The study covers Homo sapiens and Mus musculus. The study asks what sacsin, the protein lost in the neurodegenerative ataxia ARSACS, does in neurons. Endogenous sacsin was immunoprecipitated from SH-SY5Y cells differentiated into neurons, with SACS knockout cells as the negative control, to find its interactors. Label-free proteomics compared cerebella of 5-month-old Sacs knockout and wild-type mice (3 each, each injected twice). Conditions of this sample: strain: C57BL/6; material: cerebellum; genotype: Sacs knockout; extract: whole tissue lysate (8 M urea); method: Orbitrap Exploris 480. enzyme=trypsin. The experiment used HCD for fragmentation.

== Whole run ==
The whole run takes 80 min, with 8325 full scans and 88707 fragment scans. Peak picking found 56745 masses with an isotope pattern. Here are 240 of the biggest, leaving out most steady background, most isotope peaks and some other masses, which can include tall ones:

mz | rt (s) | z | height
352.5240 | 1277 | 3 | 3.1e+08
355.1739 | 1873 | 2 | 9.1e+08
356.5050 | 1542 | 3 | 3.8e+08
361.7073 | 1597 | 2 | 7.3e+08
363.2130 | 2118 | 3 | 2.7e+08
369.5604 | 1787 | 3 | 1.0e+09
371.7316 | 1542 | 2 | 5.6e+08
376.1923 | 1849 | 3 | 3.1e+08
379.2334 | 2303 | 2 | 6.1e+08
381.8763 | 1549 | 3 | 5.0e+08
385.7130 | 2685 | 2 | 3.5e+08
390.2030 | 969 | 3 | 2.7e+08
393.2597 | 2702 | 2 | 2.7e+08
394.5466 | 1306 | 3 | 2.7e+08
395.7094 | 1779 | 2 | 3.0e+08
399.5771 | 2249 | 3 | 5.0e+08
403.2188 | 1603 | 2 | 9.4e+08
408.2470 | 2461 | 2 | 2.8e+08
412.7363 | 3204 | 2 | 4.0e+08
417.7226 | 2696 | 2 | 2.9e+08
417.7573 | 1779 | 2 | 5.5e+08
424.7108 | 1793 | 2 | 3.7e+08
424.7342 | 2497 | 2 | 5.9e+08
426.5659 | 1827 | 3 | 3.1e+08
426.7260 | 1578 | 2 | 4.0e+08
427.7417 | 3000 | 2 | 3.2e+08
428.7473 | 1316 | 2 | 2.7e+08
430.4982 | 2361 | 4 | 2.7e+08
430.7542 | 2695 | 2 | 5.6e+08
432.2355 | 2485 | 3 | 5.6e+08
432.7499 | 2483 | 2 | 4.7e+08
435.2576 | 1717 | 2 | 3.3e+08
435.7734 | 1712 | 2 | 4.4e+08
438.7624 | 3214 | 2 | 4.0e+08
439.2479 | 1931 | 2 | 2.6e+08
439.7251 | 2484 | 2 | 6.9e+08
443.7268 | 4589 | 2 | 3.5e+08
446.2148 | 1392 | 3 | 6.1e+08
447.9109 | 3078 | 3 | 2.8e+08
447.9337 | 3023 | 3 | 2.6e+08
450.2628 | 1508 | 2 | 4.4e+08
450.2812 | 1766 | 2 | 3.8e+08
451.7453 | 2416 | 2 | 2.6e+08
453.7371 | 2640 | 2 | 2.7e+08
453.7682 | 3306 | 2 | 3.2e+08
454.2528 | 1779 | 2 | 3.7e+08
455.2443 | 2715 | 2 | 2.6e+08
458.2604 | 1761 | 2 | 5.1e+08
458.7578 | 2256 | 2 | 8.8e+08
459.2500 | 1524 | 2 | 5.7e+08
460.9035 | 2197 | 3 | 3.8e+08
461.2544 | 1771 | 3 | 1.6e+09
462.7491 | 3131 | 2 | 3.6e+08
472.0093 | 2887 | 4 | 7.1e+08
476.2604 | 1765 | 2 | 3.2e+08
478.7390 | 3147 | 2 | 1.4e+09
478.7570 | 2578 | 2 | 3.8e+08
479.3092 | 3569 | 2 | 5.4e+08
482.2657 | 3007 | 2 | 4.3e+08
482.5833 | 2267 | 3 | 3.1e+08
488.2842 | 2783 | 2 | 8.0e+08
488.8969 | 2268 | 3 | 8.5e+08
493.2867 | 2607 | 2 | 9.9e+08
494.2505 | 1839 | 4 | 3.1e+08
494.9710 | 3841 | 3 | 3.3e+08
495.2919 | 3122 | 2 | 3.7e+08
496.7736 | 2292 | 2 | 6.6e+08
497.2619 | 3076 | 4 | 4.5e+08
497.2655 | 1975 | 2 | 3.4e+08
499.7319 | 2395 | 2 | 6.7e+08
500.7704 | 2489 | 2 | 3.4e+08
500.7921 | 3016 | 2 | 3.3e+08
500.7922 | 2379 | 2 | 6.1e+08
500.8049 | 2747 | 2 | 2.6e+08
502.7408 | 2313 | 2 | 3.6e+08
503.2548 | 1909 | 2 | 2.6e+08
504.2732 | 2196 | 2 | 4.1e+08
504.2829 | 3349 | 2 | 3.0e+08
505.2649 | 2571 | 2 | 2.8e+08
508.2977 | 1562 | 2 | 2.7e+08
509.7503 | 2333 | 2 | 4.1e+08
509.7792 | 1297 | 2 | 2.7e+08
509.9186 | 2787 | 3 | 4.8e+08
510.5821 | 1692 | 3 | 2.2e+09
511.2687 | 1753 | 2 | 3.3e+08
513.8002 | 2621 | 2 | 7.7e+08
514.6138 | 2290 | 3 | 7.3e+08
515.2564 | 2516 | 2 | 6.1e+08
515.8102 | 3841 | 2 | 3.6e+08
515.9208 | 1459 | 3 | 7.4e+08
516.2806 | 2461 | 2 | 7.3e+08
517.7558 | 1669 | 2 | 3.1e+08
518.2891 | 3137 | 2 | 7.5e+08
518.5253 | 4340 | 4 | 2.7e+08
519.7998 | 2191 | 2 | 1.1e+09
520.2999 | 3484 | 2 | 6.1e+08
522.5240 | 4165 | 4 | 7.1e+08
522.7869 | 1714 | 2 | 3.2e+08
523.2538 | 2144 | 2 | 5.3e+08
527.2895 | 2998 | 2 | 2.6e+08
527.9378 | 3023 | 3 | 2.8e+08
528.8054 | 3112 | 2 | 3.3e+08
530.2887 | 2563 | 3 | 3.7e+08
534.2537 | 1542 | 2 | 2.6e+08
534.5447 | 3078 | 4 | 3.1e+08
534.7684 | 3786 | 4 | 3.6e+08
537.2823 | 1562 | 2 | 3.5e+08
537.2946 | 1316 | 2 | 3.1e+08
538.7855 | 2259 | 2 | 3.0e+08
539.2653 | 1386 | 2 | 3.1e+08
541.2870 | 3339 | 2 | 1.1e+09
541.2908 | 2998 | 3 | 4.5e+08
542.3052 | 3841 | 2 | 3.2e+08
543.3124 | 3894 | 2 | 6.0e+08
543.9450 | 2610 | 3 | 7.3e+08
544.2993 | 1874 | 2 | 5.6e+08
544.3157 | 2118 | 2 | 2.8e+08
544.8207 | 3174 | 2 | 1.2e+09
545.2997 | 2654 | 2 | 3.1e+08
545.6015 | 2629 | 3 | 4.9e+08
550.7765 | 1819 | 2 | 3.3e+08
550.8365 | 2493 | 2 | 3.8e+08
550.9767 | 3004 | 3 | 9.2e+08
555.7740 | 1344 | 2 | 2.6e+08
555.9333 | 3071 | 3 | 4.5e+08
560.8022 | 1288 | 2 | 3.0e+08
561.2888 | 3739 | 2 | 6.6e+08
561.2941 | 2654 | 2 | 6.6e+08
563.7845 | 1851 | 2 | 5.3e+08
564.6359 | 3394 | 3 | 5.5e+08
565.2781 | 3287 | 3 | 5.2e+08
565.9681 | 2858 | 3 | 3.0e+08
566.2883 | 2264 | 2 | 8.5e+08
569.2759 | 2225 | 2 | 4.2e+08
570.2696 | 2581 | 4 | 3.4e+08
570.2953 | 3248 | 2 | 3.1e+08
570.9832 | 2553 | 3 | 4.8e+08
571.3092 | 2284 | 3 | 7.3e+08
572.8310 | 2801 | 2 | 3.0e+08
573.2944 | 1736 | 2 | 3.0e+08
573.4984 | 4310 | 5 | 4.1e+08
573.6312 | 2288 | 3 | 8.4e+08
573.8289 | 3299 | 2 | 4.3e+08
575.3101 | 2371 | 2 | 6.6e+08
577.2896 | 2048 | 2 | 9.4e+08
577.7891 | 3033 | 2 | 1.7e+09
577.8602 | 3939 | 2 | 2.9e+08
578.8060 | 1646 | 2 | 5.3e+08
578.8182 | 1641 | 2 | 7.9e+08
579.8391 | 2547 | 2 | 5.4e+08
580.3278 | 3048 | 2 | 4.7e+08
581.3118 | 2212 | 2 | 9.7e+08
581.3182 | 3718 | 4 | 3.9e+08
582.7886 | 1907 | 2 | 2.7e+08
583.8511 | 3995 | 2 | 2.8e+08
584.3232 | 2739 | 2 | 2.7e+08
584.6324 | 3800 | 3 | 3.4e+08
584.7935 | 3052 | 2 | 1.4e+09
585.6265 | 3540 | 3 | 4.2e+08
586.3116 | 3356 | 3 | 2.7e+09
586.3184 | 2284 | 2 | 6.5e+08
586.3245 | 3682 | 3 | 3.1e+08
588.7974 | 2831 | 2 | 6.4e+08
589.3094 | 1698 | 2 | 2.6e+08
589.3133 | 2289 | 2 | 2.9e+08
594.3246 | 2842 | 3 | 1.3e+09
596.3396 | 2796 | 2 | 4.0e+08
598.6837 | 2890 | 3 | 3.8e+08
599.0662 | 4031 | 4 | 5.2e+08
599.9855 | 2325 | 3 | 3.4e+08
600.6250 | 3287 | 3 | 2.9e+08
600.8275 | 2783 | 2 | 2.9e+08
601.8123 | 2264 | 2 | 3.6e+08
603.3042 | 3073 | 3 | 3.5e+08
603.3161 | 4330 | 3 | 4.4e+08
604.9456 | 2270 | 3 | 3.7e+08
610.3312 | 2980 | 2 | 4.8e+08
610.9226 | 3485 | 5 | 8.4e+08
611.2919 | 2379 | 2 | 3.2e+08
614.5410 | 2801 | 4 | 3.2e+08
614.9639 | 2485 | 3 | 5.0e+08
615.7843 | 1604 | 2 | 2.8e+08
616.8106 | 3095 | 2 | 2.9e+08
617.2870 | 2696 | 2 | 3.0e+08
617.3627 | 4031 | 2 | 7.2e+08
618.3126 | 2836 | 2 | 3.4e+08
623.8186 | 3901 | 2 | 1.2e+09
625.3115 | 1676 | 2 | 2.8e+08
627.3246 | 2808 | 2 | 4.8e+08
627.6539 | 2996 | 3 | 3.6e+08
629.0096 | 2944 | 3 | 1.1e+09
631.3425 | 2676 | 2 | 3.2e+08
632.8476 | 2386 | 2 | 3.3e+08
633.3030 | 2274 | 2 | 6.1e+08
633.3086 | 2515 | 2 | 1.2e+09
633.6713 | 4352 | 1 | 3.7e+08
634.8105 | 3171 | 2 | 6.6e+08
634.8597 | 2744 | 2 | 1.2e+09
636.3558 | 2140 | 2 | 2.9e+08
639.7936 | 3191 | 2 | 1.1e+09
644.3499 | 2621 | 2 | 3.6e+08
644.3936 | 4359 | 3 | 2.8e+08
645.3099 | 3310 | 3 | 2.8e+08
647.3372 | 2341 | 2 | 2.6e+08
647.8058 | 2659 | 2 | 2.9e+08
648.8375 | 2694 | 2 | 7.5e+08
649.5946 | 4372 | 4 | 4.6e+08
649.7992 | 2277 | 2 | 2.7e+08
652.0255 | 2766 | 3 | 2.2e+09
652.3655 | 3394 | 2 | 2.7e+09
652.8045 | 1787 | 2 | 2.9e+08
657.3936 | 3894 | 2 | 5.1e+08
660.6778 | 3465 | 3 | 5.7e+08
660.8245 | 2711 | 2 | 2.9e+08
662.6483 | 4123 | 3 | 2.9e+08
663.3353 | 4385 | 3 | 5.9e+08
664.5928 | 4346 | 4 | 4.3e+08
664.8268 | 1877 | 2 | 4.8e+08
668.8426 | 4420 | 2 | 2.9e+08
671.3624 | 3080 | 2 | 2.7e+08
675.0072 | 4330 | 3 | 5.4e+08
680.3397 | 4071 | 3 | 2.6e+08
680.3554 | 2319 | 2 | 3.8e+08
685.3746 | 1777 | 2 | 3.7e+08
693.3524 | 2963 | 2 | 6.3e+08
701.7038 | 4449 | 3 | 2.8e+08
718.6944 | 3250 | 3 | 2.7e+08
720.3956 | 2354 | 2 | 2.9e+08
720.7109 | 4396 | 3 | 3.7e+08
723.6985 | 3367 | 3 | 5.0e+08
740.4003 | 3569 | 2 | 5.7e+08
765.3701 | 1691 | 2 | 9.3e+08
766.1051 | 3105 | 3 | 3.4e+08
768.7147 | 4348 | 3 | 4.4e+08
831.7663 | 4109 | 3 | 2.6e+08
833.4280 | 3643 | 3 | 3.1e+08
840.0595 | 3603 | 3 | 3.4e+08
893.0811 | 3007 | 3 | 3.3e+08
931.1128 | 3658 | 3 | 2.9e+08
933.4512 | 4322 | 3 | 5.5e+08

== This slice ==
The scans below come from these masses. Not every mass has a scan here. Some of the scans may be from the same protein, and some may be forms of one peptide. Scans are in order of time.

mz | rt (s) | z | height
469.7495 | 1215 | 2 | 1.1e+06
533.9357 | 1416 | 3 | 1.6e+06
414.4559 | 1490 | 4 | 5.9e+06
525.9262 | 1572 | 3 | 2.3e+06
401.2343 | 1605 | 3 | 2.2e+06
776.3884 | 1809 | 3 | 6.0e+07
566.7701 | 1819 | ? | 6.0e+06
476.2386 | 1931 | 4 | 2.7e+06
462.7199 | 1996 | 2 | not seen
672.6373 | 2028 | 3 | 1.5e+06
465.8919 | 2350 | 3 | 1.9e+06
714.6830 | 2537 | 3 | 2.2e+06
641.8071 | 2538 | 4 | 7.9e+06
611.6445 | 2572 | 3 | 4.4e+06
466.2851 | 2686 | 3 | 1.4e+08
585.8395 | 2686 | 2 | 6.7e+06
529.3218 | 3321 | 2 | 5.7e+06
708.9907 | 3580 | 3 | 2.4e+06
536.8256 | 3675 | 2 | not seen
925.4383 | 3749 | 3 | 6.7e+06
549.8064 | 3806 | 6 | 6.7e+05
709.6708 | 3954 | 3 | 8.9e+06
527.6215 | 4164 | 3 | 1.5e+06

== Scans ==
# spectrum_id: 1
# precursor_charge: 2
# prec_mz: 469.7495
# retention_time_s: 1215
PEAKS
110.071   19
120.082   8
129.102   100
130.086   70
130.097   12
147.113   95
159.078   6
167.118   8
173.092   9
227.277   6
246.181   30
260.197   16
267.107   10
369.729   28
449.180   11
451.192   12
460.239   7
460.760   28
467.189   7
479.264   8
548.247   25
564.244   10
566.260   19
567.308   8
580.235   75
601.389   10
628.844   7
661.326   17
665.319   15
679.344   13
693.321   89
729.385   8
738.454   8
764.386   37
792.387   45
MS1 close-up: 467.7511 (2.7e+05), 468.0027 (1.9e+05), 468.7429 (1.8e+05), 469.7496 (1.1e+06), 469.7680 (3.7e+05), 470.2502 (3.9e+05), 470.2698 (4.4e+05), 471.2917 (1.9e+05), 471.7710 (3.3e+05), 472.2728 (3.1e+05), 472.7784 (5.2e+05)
Putative peptide: EHTPDIVK [0.55]
Fragment annotation:
mz,ion
147.113,y(1)
246.181,y(2)
267.107,b(2)
580.235,b(5)
693.321,b(6)
792.387,b(7)
129.102,y(1)-H2O
130.086,y(1)-NH3
451.192,internal HTPD
110.071,immonium H

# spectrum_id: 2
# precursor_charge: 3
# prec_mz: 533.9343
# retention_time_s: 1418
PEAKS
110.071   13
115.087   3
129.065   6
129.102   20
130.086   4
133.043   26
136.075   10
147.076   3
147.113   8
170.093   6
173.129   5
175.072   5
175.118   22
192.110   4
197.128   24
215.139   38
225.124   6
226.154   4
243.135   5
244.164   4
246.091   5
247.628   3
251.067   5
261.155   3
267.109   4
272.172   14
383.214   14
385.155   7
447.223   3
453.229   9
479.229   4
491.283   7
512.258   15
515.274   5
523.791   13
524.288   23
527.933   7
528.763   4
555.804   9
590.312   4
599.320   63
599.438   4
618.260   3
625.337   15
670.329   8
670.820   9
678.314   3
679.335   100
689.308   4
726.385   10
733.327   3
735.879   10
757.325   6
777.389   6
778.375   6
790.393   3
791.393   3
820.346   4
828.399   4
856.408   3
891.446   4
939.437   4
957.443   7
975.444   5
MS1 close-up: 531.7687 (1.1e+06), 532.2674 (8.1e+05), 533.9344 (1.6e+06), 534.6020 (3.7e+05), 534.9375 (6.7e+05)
Putative peptide: ELC(+57.02)SERVTIEHAR [0.99]
Fragment annotation:
mz,ion
175.118,y(1)
383.214,y(3)
192.110,y(3) 2+
512.258,y(4)
625.337,y(5)
726.385,y(6)
491.283,y(8) 2+
555.804,y(9) 2+
599.320,y(10) 2+
679.335,y(11) 2+
453.229,y(11) 3+
735.879,y(12) 2+
243.135,b(2)
975.444,b(8)
247.628,y(4)-H2O 2+
590.312,y(10)-H2O 2+
670.329,y(11)-H2O 2+
670.820,y(11)-NH3 2+
225.124,b(2)-H2O
385.155,b(3)-H2O
757.325,b(6)-H2O
856.408,b(7)-H2O
957.443,b(8)-H2O
479.229,b(8)-H2O 2+
215.139,a(2)
527.933,prec-H2O 3+
267.109,internal EH
110.071,immonium H
133.043,immonium C(cam)

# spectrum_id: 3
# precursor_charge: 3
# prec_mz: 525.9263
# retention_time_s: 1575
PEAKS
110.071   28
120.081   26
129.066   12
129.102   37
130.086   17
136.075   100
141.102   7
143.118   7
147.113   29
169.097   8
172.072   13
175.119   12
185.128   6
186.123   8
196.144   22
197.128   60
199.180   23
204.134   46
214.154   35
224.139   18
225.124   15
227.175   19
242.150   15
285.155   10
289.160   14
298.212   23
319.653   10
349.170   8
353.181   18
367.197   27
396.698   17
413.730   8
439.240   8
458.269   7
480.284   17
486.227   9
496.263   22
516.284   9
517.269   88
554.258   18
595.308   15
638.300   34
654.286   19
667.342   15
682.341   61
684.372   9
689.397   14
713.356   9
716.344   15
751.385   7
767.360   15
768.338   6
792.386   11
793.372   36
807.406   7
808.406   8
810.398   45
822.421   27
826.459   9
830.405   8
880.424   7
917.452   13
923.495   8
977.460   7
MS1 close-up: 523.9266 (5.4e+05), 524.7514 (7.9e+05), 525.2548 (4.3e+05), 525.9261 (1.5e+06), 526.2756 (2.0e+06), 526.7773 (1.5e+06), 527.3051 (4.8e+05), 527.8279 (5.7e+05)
Putative peptide: RGPQGYGFNLHSDK [0.99]
Fragment annotation:
mz,ion
147.113,y(1)
349.170,y(3)
486.227,y(4)
713.356,y(6)
917.452,y(8)
439.240,b(4)
496.263,b(5)
716.344,b(7)
977.460,b(9)
129.102,y(1)-H2O
130.086,y(1)-NH3
110.071,immonium H
120.081,immonium F
136.075,immonium Y

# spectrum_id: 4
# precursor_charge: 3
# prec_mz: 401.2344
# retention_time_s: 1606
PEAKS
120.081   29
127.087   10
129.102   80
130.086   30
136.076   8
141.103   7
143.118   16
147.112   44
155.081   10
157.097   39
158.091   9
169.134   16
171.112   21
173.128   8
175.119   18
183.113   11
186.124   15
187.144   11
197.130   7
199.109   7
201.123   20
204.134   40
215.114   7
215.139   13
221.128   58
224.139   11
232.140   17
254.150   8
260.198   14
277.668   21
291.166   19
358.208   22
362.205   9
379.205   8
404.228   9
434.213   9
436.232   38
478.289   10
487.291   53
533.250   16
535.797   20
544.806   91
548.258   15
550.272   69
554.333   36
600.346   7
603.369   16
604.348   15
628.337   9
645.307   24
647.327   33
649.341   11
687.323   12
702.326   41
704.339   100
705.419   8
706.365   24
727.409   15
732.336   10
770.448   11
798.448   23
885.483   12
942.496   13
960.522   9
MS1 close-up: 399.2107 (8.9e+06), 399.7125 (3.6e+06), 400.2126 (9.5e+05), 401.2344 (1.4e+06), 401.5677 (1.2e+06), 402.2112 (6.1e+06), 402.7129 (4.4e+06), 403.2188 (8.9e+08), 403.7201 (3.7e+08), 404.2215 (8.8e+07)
Putative peptide: IDSIRGVVASGK [0.99]
Fragment annotation:
mz,ion
147.112,y(1)
204.134,y(2)
291.166,y(3)
362.205,y(4)
487.291,y(10) 2+
544.806,y(11) 2+
129.102,y(1)-H2O
130.086,y(1)-NH3
186.124,y(2)-H2O
478.289,y(10)-H2O 2+
535.797,y(11)-H2O 2+
201.123,a(2)

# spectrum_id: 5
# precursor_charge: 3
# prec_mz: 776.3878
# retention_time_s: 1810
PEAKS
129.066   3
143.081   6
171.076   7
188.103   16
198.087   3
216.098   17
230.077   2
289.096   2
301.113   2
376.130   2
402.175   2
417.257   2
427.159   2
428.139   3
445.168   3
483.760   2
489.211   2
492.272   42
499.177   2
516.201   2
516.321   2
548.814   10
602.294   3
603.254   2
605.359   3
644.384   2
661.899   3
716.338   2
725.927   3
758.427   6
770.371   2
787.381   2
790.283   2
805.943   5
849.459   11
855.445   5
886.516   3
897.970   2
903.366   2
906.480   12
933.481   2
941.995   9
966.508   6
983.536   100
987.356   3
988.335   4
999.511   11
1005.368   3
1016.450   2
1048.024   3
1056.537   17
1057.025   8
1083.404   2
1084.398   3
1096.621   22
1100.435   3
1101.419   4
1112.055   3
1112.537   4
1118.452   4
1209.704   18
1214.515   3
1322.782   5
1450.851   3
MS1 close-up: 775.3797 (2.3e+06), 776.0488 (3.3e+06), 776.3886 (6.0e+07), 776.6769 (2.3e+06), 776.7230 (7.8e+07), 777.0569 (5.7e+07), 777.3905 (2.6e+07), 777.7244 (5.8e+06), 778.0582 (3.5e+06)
Putative peptide: NTNDANSC(+57.02)QIIIPQNQVNRK [0.99]
Fragment annotation:
mz,ion
417.257,y(3)
516.321,y(4)
644.384,y(5)
758.427,y(6)
983.536,y(8)
492.272,y(8) 2+
1096.621,y(9)
548.814,y(9) 2+
1209.704,y(10)
605.359,y(10) 2+
1322.782,y(11)
661.899,y(11) 2+
1450.851,y(12)
725.927,y(12) 2+
805.943,y(13) 2+
849.459,y(14) 2+
906.480,y(15) 2+
941.995,y(16) 2+
999.511,y(17) 2+
1056.537,y(18) 2+
216.098,b(2)
445.168,b(4)
516.201,b(5)
1005.368,b(9)
1118.452,b(10)
966.508,y(8)-NH3
483.760,y(8)-NH3 2+
897.970,y(15)-NH3 2+
933.481,y(16)-NH3 2+
1048.024,y(18)-NH3 2+
198.087,b(2)-H2O
427.159,b(4)-H2O
428.139,b(4)-NH3
499.177,b(5)-NH3
987.356,b(9)-H2O
988.335,b(9)-NH3
1100.435,b(10)-H2O
1101.419,b(10)-NH3
1214.515,b(11)-NH3
188.103,a(2)
230.077,internal ND
289.096,internal C(+57.02)Q
301.113,internal NDA
376.130,internal SC(+57.02)Q
489.211,internal SC(+57.02)QI

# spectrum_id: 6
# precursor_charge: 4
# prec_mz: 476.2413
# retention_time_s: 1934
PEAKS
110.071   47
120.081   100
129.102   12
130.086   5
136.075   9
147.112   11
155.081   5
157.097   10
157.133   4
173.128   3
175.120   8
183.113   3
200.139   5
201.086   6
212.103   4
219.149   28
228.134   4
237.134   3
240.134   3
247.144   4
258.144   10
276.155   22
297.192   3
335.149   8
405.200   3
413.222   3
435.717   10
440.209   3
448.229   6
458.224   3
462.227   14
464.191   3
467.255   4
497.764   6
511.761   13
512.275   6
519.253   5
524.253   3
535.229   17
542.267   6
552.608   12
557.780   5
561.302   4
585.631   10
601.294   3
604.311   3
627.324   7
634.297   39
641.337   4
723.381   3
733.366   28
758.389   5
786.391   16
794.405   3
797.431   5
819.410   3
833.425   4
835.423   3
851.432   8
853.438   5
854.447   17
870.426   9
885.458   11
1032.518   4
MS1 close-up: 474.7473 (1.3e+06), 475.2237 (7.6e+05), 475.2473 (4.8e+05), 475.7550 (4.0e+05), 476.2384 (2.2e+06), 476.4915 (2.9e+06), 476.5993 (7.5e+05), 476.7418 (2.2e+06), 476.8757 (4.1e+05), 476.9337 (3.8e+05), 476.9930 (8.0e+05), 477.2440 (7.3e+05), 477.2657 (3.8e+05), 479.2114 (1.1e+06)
Putative peptide: FVNRSPSPFHVVAEC(+57.02)R [0.99]
Fragment annotation:
mz,ion
175.120,y(1)
335.149,y(2)
464.191,y(3)
535.229,y(4)
634.297,y(5)
733.366,y(6)
870.426,y(7)
435.717,y(7) 2+
557.780,y(9) 2+
601.294,y(10) 2+
552.608,y(14) 3+
585.631,y(15) 3+
247.144,b(2)
885.458,b(8)
1032.518,b(9)
819.410,y(14)-H2O 2+
219.149,a(2)
201.086,internal AE
237.134,internal HV
110.071,immonium H
120.081,immonium F

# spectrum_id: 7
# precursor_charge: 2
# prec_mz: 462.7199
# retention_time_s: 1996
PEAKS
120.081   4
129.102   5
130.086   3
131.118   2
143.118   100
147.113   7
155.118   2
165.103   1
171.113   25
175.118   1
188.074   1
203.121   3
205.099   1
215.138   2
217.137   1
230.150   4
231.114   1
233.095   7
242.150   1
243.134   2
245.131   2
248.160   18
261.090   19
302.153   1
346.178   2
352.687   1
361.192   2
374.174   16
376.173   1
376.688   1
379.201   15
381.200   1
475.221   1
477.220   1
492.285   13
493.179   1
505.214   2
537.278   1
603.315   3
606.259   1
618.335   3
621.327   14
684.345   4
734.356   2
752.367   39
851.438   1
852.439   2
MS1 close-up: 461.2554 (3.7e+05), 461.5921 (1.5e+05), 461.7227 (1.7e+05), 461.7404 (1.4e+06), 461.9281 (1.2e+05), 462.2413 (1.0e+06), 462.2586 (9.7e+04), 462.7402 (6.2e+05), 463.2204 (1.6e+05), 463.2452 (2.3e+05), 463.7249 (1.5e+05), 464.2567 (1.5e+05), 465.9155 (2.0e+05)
Putative peptide: not identified
Seems to contain ions of: AVMEIMTK/2 at m/z 461.74, with y(1) 147.113, b(2) 171.113, y(2) 248.160, b(3) 302.153, y(3) 379.201, y(4) 492.285, y(5) 621.327, y(6) 752.367, y(7) 851.438

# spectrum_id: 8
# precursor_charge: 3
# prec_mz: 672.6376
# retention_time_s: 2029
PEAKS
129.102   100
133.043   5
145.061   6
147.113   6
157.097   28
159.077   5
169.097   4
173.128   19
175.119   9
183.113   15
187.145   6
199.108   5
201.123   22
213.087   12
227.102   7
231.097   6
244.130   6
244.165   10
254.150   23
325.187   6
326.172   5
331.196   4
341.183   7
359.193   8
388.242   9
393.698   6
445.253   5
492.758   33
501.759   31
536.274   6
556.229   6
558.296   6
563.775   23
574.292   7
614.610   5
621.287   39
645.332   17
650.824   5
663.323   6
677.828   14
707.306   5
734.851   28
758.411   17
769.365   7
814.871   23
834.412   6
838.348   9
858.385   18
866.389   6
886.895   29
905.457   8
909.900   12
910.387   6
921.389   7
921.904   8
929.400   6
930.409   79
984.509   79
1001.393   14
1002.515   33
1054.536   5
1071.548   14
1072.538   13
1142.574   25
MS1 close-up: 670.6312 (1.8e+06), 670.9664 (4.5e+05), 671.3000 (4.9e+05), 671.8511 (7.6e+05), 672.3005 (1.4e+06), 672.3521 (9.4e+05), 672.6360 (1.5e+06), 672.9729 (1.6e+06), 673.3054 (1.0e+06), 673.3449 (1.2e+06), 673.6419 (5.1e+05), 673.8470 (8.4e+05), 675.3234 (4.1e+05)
Putative peptide: GVSGSC(+57.02)NID(-18.01)VVC(+57.02)PEGDGRR [0.35]; or GVSGSC(+57.02)NIDVVC(+57.02)PE(-18.01)GDGRR [0.10]; or GVSGSC(+57.02)NIDVVC(+57.02)PEGD(-18.01)GRR [0.10]
Positional isomers that this scan does not fully resolve.
Fragment annotation, assuming the first:
mz,ion
175.119,y(1)
388.242,y(3)
393.698,y(7) 2+
621.287,y(11) 2+
677.828,y(12) 2+
734.851,y(13) 2+
814.871,y(14) 2+
858.385,y(15) 2+
886.895,y(16) 2+
930.409,y(17) 2+
157.097,b(2)
244.130,b(3)
921.389,b(18) 2+
769.365,y(7)-NH3
929.400,y(8)-NH3
563.775,y(10)-H2O 2+
921.904,y(17)-NH3 2+
129.102,a(2)
145.061,internal SG
199.108,internal PE-CO
227.102,internal PE
133.043,immonium C(cam)

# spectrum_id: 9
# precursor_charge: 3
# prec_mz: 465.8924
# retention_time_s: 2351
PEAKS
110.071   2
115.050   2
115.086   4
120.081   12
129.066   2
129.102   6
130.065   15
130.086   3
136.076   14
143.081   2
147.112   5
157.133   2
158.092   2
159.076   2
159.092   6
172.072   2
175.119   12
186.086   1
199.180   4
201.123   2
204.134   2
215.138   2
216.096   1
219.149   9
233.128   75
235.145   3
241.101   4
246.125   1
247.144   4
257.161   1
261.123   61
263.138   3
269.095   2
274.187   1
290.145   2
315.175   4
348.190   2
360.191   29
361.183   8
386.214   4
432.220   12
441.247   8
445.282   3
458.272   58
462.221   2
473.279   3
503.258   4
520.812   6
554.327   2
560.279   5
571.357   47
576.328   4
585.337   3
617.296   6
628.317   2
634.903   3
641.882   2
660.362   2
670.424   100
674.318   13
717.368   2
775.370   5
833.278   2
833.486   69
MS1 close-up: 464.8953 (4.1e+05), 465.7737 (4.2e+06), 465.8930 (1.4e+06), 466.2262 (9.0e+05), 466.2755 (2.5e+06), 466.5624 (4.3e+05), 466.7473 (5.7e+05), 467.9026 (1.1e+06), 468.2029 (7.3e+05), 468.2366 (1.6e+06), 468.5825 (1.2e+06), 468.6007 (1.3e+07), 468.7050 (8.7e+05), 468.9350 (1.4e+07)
Putative peptide: VFTSWTGGGAAAS(+27.99)R [0.40]
Fragment annotation:
mz,ion
175.119,y(1)
290.145,y(2)
361.183,y(3)
432.220,y(4)
503.258,y(5)
560.279,y(6)
617.296,y(7)
674.318,y(8)
775.370,y(9)
247.144,b(2)
348.190,b(3)
158.092,y(1)-NH3
219.149,a(2)
120.081,immonium F
159.092,immonium W

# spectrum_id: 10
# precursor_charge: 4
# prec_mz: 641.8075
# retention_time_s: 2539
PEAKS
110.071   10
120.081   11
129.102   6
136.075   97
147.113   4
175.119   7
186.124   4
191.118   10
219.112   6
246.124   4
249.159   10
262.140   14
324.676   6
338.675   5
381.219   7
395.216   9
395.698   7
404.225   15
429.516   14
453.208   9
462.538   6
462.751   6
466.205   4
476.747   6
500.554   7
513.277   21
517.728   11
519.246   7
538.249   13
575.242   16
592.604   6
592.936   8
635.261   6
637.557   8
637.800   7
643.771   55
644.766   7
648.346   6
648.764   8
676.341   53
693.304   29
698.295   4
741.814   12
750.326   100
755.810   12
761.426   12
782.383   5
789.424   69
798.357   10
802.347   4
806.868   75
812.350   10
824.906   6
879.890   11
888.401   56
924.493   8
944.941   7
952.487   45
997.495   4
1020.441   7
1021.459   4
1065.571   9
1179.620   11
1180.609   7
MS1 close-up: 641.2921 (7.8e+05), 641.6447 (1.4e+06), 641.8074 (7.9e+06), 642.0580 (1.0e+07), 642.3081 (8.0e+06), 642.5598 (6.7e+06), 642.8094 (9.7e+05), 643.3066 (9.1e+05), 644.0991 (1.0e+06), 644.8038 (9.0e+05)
Putative peptide: GRGLEYLYLNVHDEDRDDQTR [0.99]
Fragment annotation:
mz,ion
175.119,y(1)
404.225,y(3)
519.246,y(4)
453.208,y(7) 2+
517.728,y(8) 2+
575.242,y(9) 2+
643.771,y(10) 2+
429.516,y(10) 3+
693.304,y(11) 2+
462.538,y(11) 3+
750.326,y(12) 2+
500.554,y(12) 3+
806.868,y(13) 2+
538.249,y(13) 3+
888.401,y(14) 2+
592.604,y(14) 3+
944.941,y(15) 2+
513.277,b(5)
676.341,b(6)
338.675,b(6) 2+
789.424,b(7)
395.216,b(7) 2+
952.487,b(8)
476.747,b(8) 2+
1065.571,b(9)
1179.620,b(10)
635.261,y(10)-NH3 2+
741.814,y(12)-NH3 2+
798.357,y(13)-NH3 2+
879.890,y(14)-NH3 2+
648.346,a(6)
761.426,a(7)
924.493,a(8)
637.557,prec-NH3 4+
466.205,internal NVHD
110.071,immonium H
136.075,immonium Y
592.936,y(14) 3+ isotope

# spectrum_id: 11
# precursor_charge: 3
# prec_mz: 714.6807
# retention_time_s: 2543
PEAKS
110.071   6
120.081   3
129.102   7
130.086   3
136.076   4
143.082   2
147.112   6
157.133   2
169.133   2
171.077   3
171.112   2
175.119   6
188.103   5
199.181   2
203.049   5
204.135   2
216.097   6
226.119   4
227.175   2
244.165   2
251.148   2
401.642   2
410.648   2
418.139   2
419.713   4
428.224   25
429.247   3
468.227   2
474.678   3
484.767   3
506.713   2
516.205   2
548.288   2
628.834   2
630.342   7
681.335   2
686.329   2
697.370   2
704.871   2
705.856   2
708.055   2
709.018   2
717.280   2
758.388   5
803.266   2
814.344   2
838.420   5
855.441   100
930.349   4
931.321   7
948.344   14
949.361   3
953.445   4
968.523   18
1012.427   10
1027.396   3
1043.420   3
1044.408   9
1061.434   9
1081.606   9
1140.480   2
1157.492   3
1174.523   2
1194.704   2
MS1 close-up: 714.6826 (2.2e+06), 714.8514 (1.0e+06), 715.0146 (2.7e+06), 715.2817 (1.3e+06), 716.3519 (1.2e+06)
Putative peptide: NTNDANSCQIIIPQNQVNR [0.99]
Fragment annotation:
mz,ion
175.119,y(1)
630.342,y(5)
758.388,y(6)
855.441,y(7)
428.224,y(7) 2+
968.523,y(8)
484.767,y(8) 2+
1081.606,y(9)
1194.704,y(10)
216.097,b(2)
516.205,b(5)
717.280,b(7)
948.344,b(9)
1061.434,b(10)
1174.523,b(11)
838.420,y(7)-NH3
419.713,y(7)-NH3 2+
704.871,y(12)-NH3 2+
803.266,b(8)-NH3
930.349,b(9)-H2O
931.321,b(9)-NH3
1043.420,b(10)-H2O
1044.408,b(10)-NH3
1157.492,b(11)-NH3
188.103,a(2)
709.018,prec-NH3 3+
199.181,internal II-CO
226.119,internal PQ
227.175,internal II
681.335,internal PQNQVN

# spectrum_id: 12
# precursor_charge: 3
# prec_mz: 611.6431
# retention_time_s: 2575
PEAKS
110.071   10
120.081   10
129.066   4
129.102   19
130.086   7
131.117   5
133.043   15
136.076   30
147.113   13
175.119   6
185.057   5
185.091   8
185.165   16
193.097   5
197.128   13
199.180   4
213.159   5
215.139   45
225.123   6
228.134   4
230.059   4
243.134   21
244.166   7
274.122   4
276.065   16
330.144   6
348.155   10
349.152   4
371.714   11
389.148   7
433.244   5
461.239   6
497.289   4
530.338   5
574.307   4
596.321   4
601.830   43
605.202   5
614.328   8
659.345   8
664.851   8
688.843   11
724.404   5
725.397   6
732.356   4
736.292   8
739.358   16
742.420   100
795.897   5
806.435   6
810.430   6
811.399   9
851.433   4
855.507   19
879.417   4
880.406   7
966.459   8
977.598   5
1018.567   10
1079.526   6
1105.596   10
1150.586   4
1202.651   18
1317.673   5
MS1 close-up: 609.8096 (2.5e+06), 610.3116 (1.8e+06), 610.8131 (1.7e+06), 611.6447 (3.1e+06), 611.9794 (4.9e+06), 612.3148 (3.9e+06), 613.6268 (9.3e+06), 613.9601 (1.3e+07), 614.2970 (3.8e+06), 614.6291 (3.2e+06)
Putative peptide: Q(+0.98)LIC(+57.02)DPSYIPDRVQK [0.95]
Fragment annotation:
mz,ion
147.113,y(1)
530.338,y(4)
742.420,y(6)
371.714,y(6) 2+
855.507,y(7)
1018.567,y(8)
1105.596,y(9)
1202.651,y(10)
601.830,y(10) 2+
1317.673,y(11)
659.345,y(11) 2+
739.358,y(12) 2+
795.897,y(13) 2+
243.134,b(2)
129.102,y(1)-H2O
130.086,y(1)-NH3
724.404,y(6)-H2O
725.397,y(6)-NH3
225.123,b(2)-H2O
215.139,a(2)
185.091,internal PS
228.134,internal VQ
274.122,internal IC(+57.02)
276.065,internal C(+57.02)D
330.144,internal PSY-H2O
348.155,internal PSY
389.148,internal IC(+57.02)D
461.239,internal PSYI
133.043,immonium C(cam)
136.076,immonium Y

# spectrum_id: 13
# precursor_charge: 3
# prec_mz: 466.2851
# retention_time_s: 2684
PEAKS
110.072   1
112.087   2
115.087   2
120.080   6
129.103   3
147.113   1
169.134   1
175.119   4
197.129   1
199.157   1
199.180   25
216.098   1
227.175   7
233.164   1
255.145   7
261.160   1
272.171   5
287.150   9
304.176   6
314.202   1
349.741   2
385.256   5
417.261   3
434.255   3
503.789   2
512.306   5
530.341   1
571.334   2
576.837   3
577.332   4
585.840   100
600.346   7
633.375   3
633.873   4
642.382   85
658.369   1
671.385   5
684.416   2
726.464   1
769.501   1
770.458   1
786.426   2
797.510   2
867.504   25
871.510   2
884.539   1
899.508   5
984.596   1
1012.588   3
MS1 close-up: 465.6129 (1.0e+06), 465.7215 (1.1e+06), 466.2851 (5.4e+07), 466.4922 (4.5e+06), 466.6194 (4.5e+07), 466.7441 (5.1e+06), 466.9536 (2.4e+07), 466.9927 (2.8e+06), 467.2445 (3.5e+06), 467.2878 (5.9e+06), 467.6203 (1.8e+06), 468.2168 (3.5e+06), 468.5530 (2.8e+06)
Putative peptide: ILFRPVASQLPR [0.99]
Fragment annotation:
mz,ion
175.119,y(1)
272.171,y(2)
385.256,y(3)
600.346,y(5)
671.385,y(6)
770.458,y(7)
867.504,y(8)
434.255,y(8) 2+
512.306,y(9) 2+
585.840,y(10) 2+
642.382,y(11) 2+
227.175,b(2)
530.341,b(4)
314.202,b(5) 2+
726.464,b(6)
797.510,b(7)
884.539,b(8)
1012.588,b(9)
255.145,y(2)-NH3
503.789,y(9)-NH3 2+
576.837,y(10)-H2O 2+
577.332,y(10)-NH3 2+
633.375,y(11)-H2O 2+
633.873,y(11)-NH3 2+
199.180,a(2)
984.596,a(9)
169.134,internal PV-CO
197.129,internal PV
216.098,internal SQ
233.164,internal LF-CO
261.160,internal LF
304.176,internal FR
417.261,internal LFR
112.087,immonium R-NH3
120.080,immonium F

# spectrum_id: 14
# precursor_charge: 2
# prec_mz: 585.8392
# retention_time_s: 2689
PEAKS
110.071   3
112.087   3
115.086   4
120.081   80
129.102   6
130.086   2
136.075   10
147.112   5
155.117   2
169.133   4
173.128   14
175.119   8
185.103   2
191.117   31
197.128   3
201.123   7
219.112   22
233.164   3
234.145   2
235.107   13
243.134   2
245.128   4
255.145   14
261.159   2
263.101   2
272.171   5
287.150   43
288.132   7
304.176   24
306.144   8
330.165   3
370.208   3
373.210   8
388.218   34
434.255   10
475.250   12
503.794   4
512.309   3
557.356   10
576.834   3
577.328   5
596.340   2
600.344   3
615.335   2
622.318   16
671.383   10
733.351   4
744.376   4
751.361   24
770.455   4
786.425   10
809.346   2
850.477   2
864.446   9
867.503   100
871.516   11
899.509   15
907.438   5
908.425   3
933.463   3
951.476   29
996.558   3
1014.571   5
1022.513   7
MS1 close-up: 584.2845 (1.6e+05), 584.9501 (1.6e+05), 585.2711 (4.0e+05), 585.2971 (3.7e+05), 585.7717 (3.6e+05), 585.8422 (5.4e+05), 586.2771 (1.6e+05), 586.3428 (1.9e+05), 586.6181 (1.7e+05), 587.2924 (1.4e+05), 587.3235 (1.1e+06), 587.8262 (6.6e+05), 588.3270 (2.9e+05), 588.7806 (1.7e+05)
Relative to scan 13, this peptide measures about 226.17 Da lighter. The two peak together, so the shorter may have broken off the longer in the ion source. The peaks in common include scan 13's y(1), y(2), y(5), y(6), y(7), y(8), y(8) 2+ and y(9) 2+. Shifted by that mass: scan 13's b(4) to 304.176 (b(2) here), b(9) to 786.425 (b(7) here).
Putative peptide: FRPVASQLPR [0.99]
Fragment annotation:
mz,ion
175.119,y(1)
272.171,y(2)
600.344,y(5)
671.383,y(6)
770.455,y(7)
867.503,y(8)
434.255,y(8) 2+
512.309,y(9) 2+
304.176,b(2)
786.425,b(7)
899.509,b(8)
996.558,b(9)
255.145,y(2)-NH3
850.477,y(8)-NH3
503.794,y(9)-NH3 2+
287.150,b(2)-NH3
871.516,a(8)
576.834,prec-H2O 2+
577.328,prec-NH3 2+
169.133,internal PV-CO
197.128,internal PV
596.340,internal PVASQL
112.087,immonium R-NH3
120.081,immonium F

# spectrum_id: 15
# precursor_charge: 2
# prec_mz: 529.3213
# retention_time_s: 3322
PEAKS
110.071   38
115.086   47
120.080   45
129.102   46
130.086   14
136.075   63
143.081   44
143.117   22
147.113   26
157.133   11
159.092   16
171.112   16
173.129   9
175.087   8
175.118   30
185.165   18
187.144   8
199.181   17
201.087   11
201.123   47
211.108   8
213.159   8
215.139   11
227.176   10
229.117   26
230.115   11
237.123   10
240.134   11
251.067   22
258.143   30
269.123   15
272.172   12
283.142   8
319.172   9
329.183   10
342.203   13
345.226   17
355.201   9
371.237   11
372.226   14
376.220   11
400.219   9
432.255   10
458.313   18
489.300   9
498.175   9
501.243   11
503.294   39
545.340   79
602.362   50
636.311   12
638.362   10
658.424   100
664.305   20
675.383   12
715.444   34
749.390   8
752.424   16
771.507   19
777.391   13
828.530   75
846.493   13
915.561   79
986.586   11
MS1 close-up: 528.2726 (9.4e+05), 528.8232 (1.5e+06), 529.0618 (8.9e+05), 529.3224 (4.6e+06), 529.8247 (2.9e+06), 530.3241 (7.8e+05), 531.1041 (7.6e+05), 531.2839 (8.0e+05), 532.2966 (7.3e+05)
Putative peptide: AASGLLSIGLR [0.99]
Fragment annotation:
mz,ion
175.118,y(1)
345.226,y(3)
458.313,y(4)
545.340,y(5)
658.424,y(6)
771.507,y(7)
828.530,y(8)
915.561,y(9)
143.081,b(2)
230.115,b(3)
400.219,b(5)
269.123,b(4)-H2O
752.424,b(9)-H2O
115.086,a(2)
372.226,a(5)
240.134,internal SGL-H2O
258.143,internal SGL
329.183,internal ASGL

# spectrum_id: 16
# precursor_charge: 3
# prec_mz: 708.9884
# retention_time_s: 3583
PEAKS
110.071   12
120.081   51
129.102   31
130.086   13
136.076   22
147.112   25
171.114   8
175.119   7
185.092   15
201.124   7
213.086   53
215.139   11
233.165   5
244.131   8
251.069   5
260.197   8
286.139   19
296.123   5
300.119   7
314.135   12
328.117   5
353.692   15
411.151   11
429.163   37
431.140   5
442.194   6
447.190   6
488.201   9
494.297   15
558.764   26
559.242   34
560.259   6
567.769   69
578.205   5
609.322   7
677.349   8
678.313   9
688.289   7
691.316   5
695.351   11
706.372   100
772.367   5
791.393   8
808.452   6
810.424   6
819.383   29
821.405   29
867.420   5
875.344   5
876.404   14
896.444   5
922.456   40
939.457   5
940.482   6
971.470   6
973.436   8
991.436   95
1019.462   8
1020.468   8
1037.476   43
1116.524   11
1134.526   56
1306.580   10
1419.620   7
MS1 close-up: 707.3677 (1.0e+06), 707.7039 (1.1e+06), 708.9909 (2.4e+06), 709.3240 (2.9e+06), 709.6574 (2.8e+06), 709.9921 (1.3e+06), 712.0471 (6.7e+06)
Putative peptide: KDEDAFLGDPDTDPDSFLK [0.99]
Fragment annotation:
mz,ion
147.112,y(1)
260.197,y(2)
494.297,y(4)
609.322,y(5)
706.372,y(6)
353.692,y(6) 2+
821.405,y(7)
922.456,y(8)
1037.476,y(9)
1134.526,y(10)
567.769,y(10) 2+
1306.580,y(12)
244.131,b(2)
488.201,b(4)
559.242,b(5)
819.383,b(7)
876.404,b(8)
991.436,b(9)
129.102,y(1)-H2O
130.086,y(1)-NH3
1019.462,y(9)-H2O
1020.468,y(9)-NH3
1116.524,y(10)-H2O
558.764,y(10)-H2O 2+
688.289,b(6)-H2O
973.436,b(9)-H2O
791.393,a(7)
171.114,internal LG
185.092,internal DP-CO
213.086,internal DP
286.139,internal LGD
296.123,internal PDT-H2O
300.119,internal PDS
314.135,internal PDT
328.117,internal DPD
429.163,internal DPDT
431.140,internal DEDA
447.190,internal PDSF
120.081,immonium F

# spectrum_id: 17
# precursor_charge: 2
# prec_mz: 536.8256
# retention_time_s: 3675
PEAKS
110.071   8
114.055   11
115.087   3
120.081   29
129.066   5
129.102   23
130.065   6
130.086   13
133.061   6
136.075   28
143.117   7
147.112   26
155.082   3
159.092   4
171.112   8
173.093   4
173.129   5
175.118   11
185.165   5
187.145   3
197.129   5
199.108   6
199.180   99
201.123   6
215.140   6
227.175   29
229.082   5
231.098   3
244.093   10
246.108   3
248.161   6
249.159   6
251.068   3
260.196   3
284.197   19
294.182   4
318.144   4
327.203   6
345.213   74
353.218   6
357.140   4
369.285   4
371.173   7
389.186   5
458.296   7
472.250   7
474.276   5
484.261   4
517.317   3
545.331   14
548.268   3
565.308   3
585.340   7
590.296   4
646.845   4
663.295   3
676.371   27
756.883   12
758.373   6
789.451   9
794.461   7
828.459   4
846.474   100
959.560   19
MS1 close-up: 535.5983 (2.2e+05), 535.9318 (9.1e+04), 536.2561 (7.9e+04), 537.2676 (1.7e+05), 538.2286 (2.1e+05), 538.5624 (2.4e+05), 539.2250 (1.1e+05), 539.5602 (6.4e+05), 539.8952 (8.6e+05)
Putative peptide: LLGLMSLPTK [0.99]
Fragment annotation:
mz,ion
147.112,y(1)
248.161,y(2)
345.213,y(3)
458.296,y(4)
545.331,y(5)
676.371,y(6)
789.451,y(7)
846.474,y(8)
959.560,y(9)
227.175,b(2)
284.197,b(3)
129.102,y(1)-H2O
130.086,y(1)-NH3
327.203,y(3)-H2O
828.459,y(8)-H2O
199.180,a(2)
143.117,internal LG-CO
171.112,internal LG
173.129,internal SL-CO
199.108,internal PT
201.123,internal SL
389.186,internal GLMS

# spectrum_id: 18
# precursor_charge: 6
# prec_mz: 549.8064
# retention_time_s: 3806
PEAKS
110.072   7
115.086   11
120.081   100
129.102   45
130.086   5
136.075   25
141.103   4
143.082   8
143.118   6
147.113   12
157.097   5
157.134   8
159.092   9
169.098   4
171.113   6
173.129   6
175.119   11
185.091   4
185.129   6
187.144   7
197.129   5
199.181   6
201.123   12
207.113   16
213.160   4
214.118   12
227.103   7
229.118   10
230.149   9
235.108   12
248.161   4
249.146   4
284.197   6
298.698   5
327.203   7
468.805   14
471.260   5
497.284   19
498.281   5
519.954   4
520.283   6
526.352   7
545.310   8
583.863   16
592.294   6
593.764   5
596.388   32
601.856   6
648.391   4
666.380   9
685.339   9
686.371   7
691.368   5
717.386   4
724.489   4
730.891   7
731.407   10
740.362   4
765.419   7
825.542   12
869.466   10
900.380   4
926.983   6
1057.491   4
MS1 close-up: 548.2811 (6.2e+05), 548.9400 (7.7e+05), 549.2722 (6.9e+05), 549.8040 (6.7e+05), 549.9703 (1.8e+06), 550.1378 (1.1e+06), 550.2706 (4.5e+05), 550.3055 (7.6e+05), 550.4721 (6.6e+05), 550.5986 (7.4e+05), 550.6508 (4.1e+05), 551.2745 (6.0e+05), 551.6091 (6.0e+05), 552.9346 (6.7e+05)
Putative peptide: IGILHENFQTLKVEDNFEDIITKPPVRK [0.90]
Fragment annotation:
mz,ion
147.113,y(1)
596.388,y(5)
298.698,y(5) 2+
724.489,y(6)
825.542,y(7)
526.352,y(9) 2+
583.863,y(10) 2+
648.391,y(11) 2+
171.113,b(2)
284.197,b(3)
869.466,b(15) 2+
129.102,y(1)-H2O
130.086,y(1)-NH3
143.118,a(2)
327.203,internal TKP
110.072,immonium H
120.081,immonium F

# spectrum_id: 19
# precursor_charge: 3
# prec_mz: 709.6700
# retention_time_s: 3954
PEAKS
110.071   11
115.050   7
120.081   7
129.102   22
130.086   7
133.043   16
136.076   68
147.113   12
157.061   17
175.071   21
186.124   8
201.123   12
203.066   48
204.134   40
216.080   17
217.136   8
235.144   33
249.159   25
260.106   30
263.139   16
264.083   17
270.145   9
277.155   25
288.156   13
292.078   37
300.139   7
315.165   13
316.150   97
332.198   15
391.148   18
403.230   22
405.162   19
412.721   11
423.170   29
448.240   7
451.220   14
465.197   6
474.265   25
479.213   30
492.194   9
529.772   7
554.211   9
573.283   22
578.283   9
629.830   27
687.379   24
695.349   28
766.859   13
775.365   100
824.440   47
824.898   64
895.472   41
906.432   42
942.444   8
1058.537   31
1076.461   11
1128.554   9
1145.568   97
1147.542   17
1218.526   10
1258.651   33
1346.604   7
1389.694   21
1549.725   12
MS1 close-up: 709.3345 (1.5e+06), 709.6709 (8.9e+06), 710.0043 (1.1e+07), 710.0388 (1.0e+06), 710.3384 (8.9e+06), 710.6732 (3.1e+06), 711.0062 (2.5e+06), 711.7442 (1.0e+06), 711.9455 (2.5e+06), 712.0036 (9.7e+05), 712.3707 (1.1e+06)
Putative peptide: SDIYVC(+57.02)MISYAHNVAAQGK [0.99]
Fragment annotation:
mz,ion
147.113,y(1)
204.134,y(2)
403.230,y(4)
474.265,y(5)
687.379,y(7)
824.440,y(8)
412.721,y(8) 2+
895.472,y(9)
448.240,y(9) 2+
1058.537,y(10)
529.772,y(10) 2+
1145.568,y(11)
573.283,y(11) 2+
1258.651,y(12)
629.830,y(12) 2+
1389.694,y(13)
695.349,y(13) 2+
1549.725,y(14)
775.365,y(14) 2+
824.898,y(15) 2+
906.432,y(16) 2+
203.066,b(2)
316.150,b(3)
479.213,b(4)
578.283,b(5)
129.102,y(1)-H2O
130.086,y(1)-NH3
186.124,y(2)-H2O
315.165,y(3)-NH3
766.859,y(14)-NH3 2+
175.071,a(2)
288.156,a(3)
451.220,a(4)
201.123,internal IS
235.144,internal YV-CO
249.159,internal IY-CO
260.106,internal VC(+57.02)
263.139,internal YV
264.083,internal C(+57.02)M-CO
277.155,internal IY
292.078,internal C(+57.02)M
391.148,internal VC(+57.02)M
405.162,internal C(+57.02)MI
423.170,internal YVC(+57.02)
492.194,internal C(+57.02)MIS
554.211,internal YVC(+57.02)M
110.071,immonium H
133.043,immonium C(cam)
136.076,immonium Y

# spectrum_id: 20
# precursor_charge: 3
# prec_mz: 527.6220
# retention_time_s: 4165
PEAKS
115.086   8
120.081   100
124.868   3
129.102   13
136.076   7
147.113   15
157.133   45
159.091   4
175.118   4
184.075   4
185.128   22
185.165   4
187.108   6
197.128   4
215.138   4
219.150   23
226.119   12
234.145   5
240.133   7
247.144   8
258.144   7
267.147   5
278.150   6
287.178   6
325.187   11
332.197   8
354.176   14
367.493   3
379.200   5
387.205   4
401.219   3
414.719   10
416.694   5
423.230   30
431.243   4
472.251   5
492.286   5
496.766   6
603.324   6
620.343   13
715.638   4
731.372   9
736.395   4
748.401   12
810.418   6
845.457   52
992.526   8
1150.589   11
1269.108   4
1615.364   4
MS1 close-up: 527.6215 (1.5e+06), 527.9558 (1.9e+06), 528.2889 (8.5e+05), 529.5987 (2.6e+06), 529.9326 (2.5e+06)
Putative peptide: ALFVSAFPQQLTMK [0.99]
Fragment annotation:
mz,ion
147.113,y(1)
278.150,y(2)
379.200,y(3)
492.286,y(4)
620.343,y(5)
748.401,y(6)
845.457,y(7)
423.230,y(7) 2+
992.526,y(8)
496.766,y(8) 2+
1150.589,y(10)
185.128,b(2)
332.197,b(3)
736.395,b(7)
129.102,y(1)-H2O
603.324,y(5)-NH3
731.372,y(6)-NH3
414.719,y(7)-NH3 2+
157.133,a(2)
187.108,internal VS
197.128,internal LT-H2O
215.138,internal LT
219.150,internal FV-CO
226.119,internal PQ
240.133,internal VSA-H2O
247.144,internal FV
258.144,internal VSA
354.176,internal PQQ
120.081,immonium F

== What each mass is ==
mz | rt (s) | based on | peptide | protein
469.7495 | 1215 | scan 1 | EHTPDIVK (uncertain) | Rbsn, if the peptide is right
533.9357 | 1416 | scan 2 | ELC(+57.02)SERVTIEHAR | Srsf5
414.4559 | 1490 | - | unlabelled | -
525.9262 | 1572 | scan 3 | RGPQGYGFNLHSDK | Nherf2
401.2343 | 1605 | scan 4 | IDSIRGVVASGK | Mpp2
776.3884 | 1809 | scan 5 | NTNDANSC(+57.02)QIIIPQNQVNRK | Gdi1 (or a close relative)
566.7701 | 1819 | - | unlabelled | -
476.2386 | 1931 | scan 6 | FVNRSPSPFHVVAEC(+57.02)R | Dnpep
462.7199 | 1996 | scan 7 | unlabelled | -
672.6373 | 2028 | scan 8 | GVSGSC(+57.02)NID(-18.01)VVC(+57.02)PEGDGRR (only a guess) | Protease 1 (P15636) of Achromobacter lyticus, a contaminant, if the peptide is right
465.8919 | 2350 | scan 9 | VFTSWTGGGAAAS(+27.99)R (only a guess) | Protease 1 (P15636) of Achromobacter lyticus, a contaminant, if the peptide is right
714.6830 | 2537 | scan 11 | NTNDANSCQIIIPQNQVNR | Gdi1 (or a close relative)
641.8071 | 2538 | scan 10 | GRGLEYLYLNVHDEDRDDQTR | Dync1li1
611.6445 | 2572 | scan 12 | Q(+0.98)LIC(+57.02)DPSYIPDRVQK | Gdi1
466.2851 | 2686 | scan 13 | ILFRPVASQLPR | Phb1
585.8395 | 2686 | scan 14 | FRPVASQLPR | Phb1
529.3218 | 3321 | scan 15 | AASGLLSIGLR | Acsf2
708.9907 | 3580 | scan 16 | KDEDAFLGDPDTDPDSFLK | Ggt7
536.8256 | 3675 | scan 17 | LLGLMSLPTK | Rbsn
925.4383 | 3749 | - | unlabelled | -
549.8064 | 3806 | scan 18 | IGILHENFQTLKVEDNFEDIITKPPVRK | Dync1li1
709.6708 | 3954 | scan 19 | SDIYVC(+57.02)MISYAHNVAAQGK | Gdi1
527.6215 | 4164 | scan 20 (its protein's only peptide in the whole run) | ALFVSAFPQQLTMK | Skt (or a close relative) (rests on one peptide)

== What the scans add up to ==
- Scans 5, 11, 12 and 19: 4 peptides of Rab GDP dissociation inhibitor alpha (Gdi1, P50396). These scans cover residues 279-293 and 310-348 of its 447 residues. 2 of the peptides could also come from a close relative.
- Scans 10 and 18: 2 peptides of Cytoplasmic dynein 1 light intermediate chain 1 (Dync1li1, Q8R1Q8). These scans cover residues 96-116 and 333-360 of its 523 residues.
- Scans 13 and 14: 2 peptides of Prohibitin 1 (Phb1, P67778). These scans cover residues 94-105 of its 272 residues.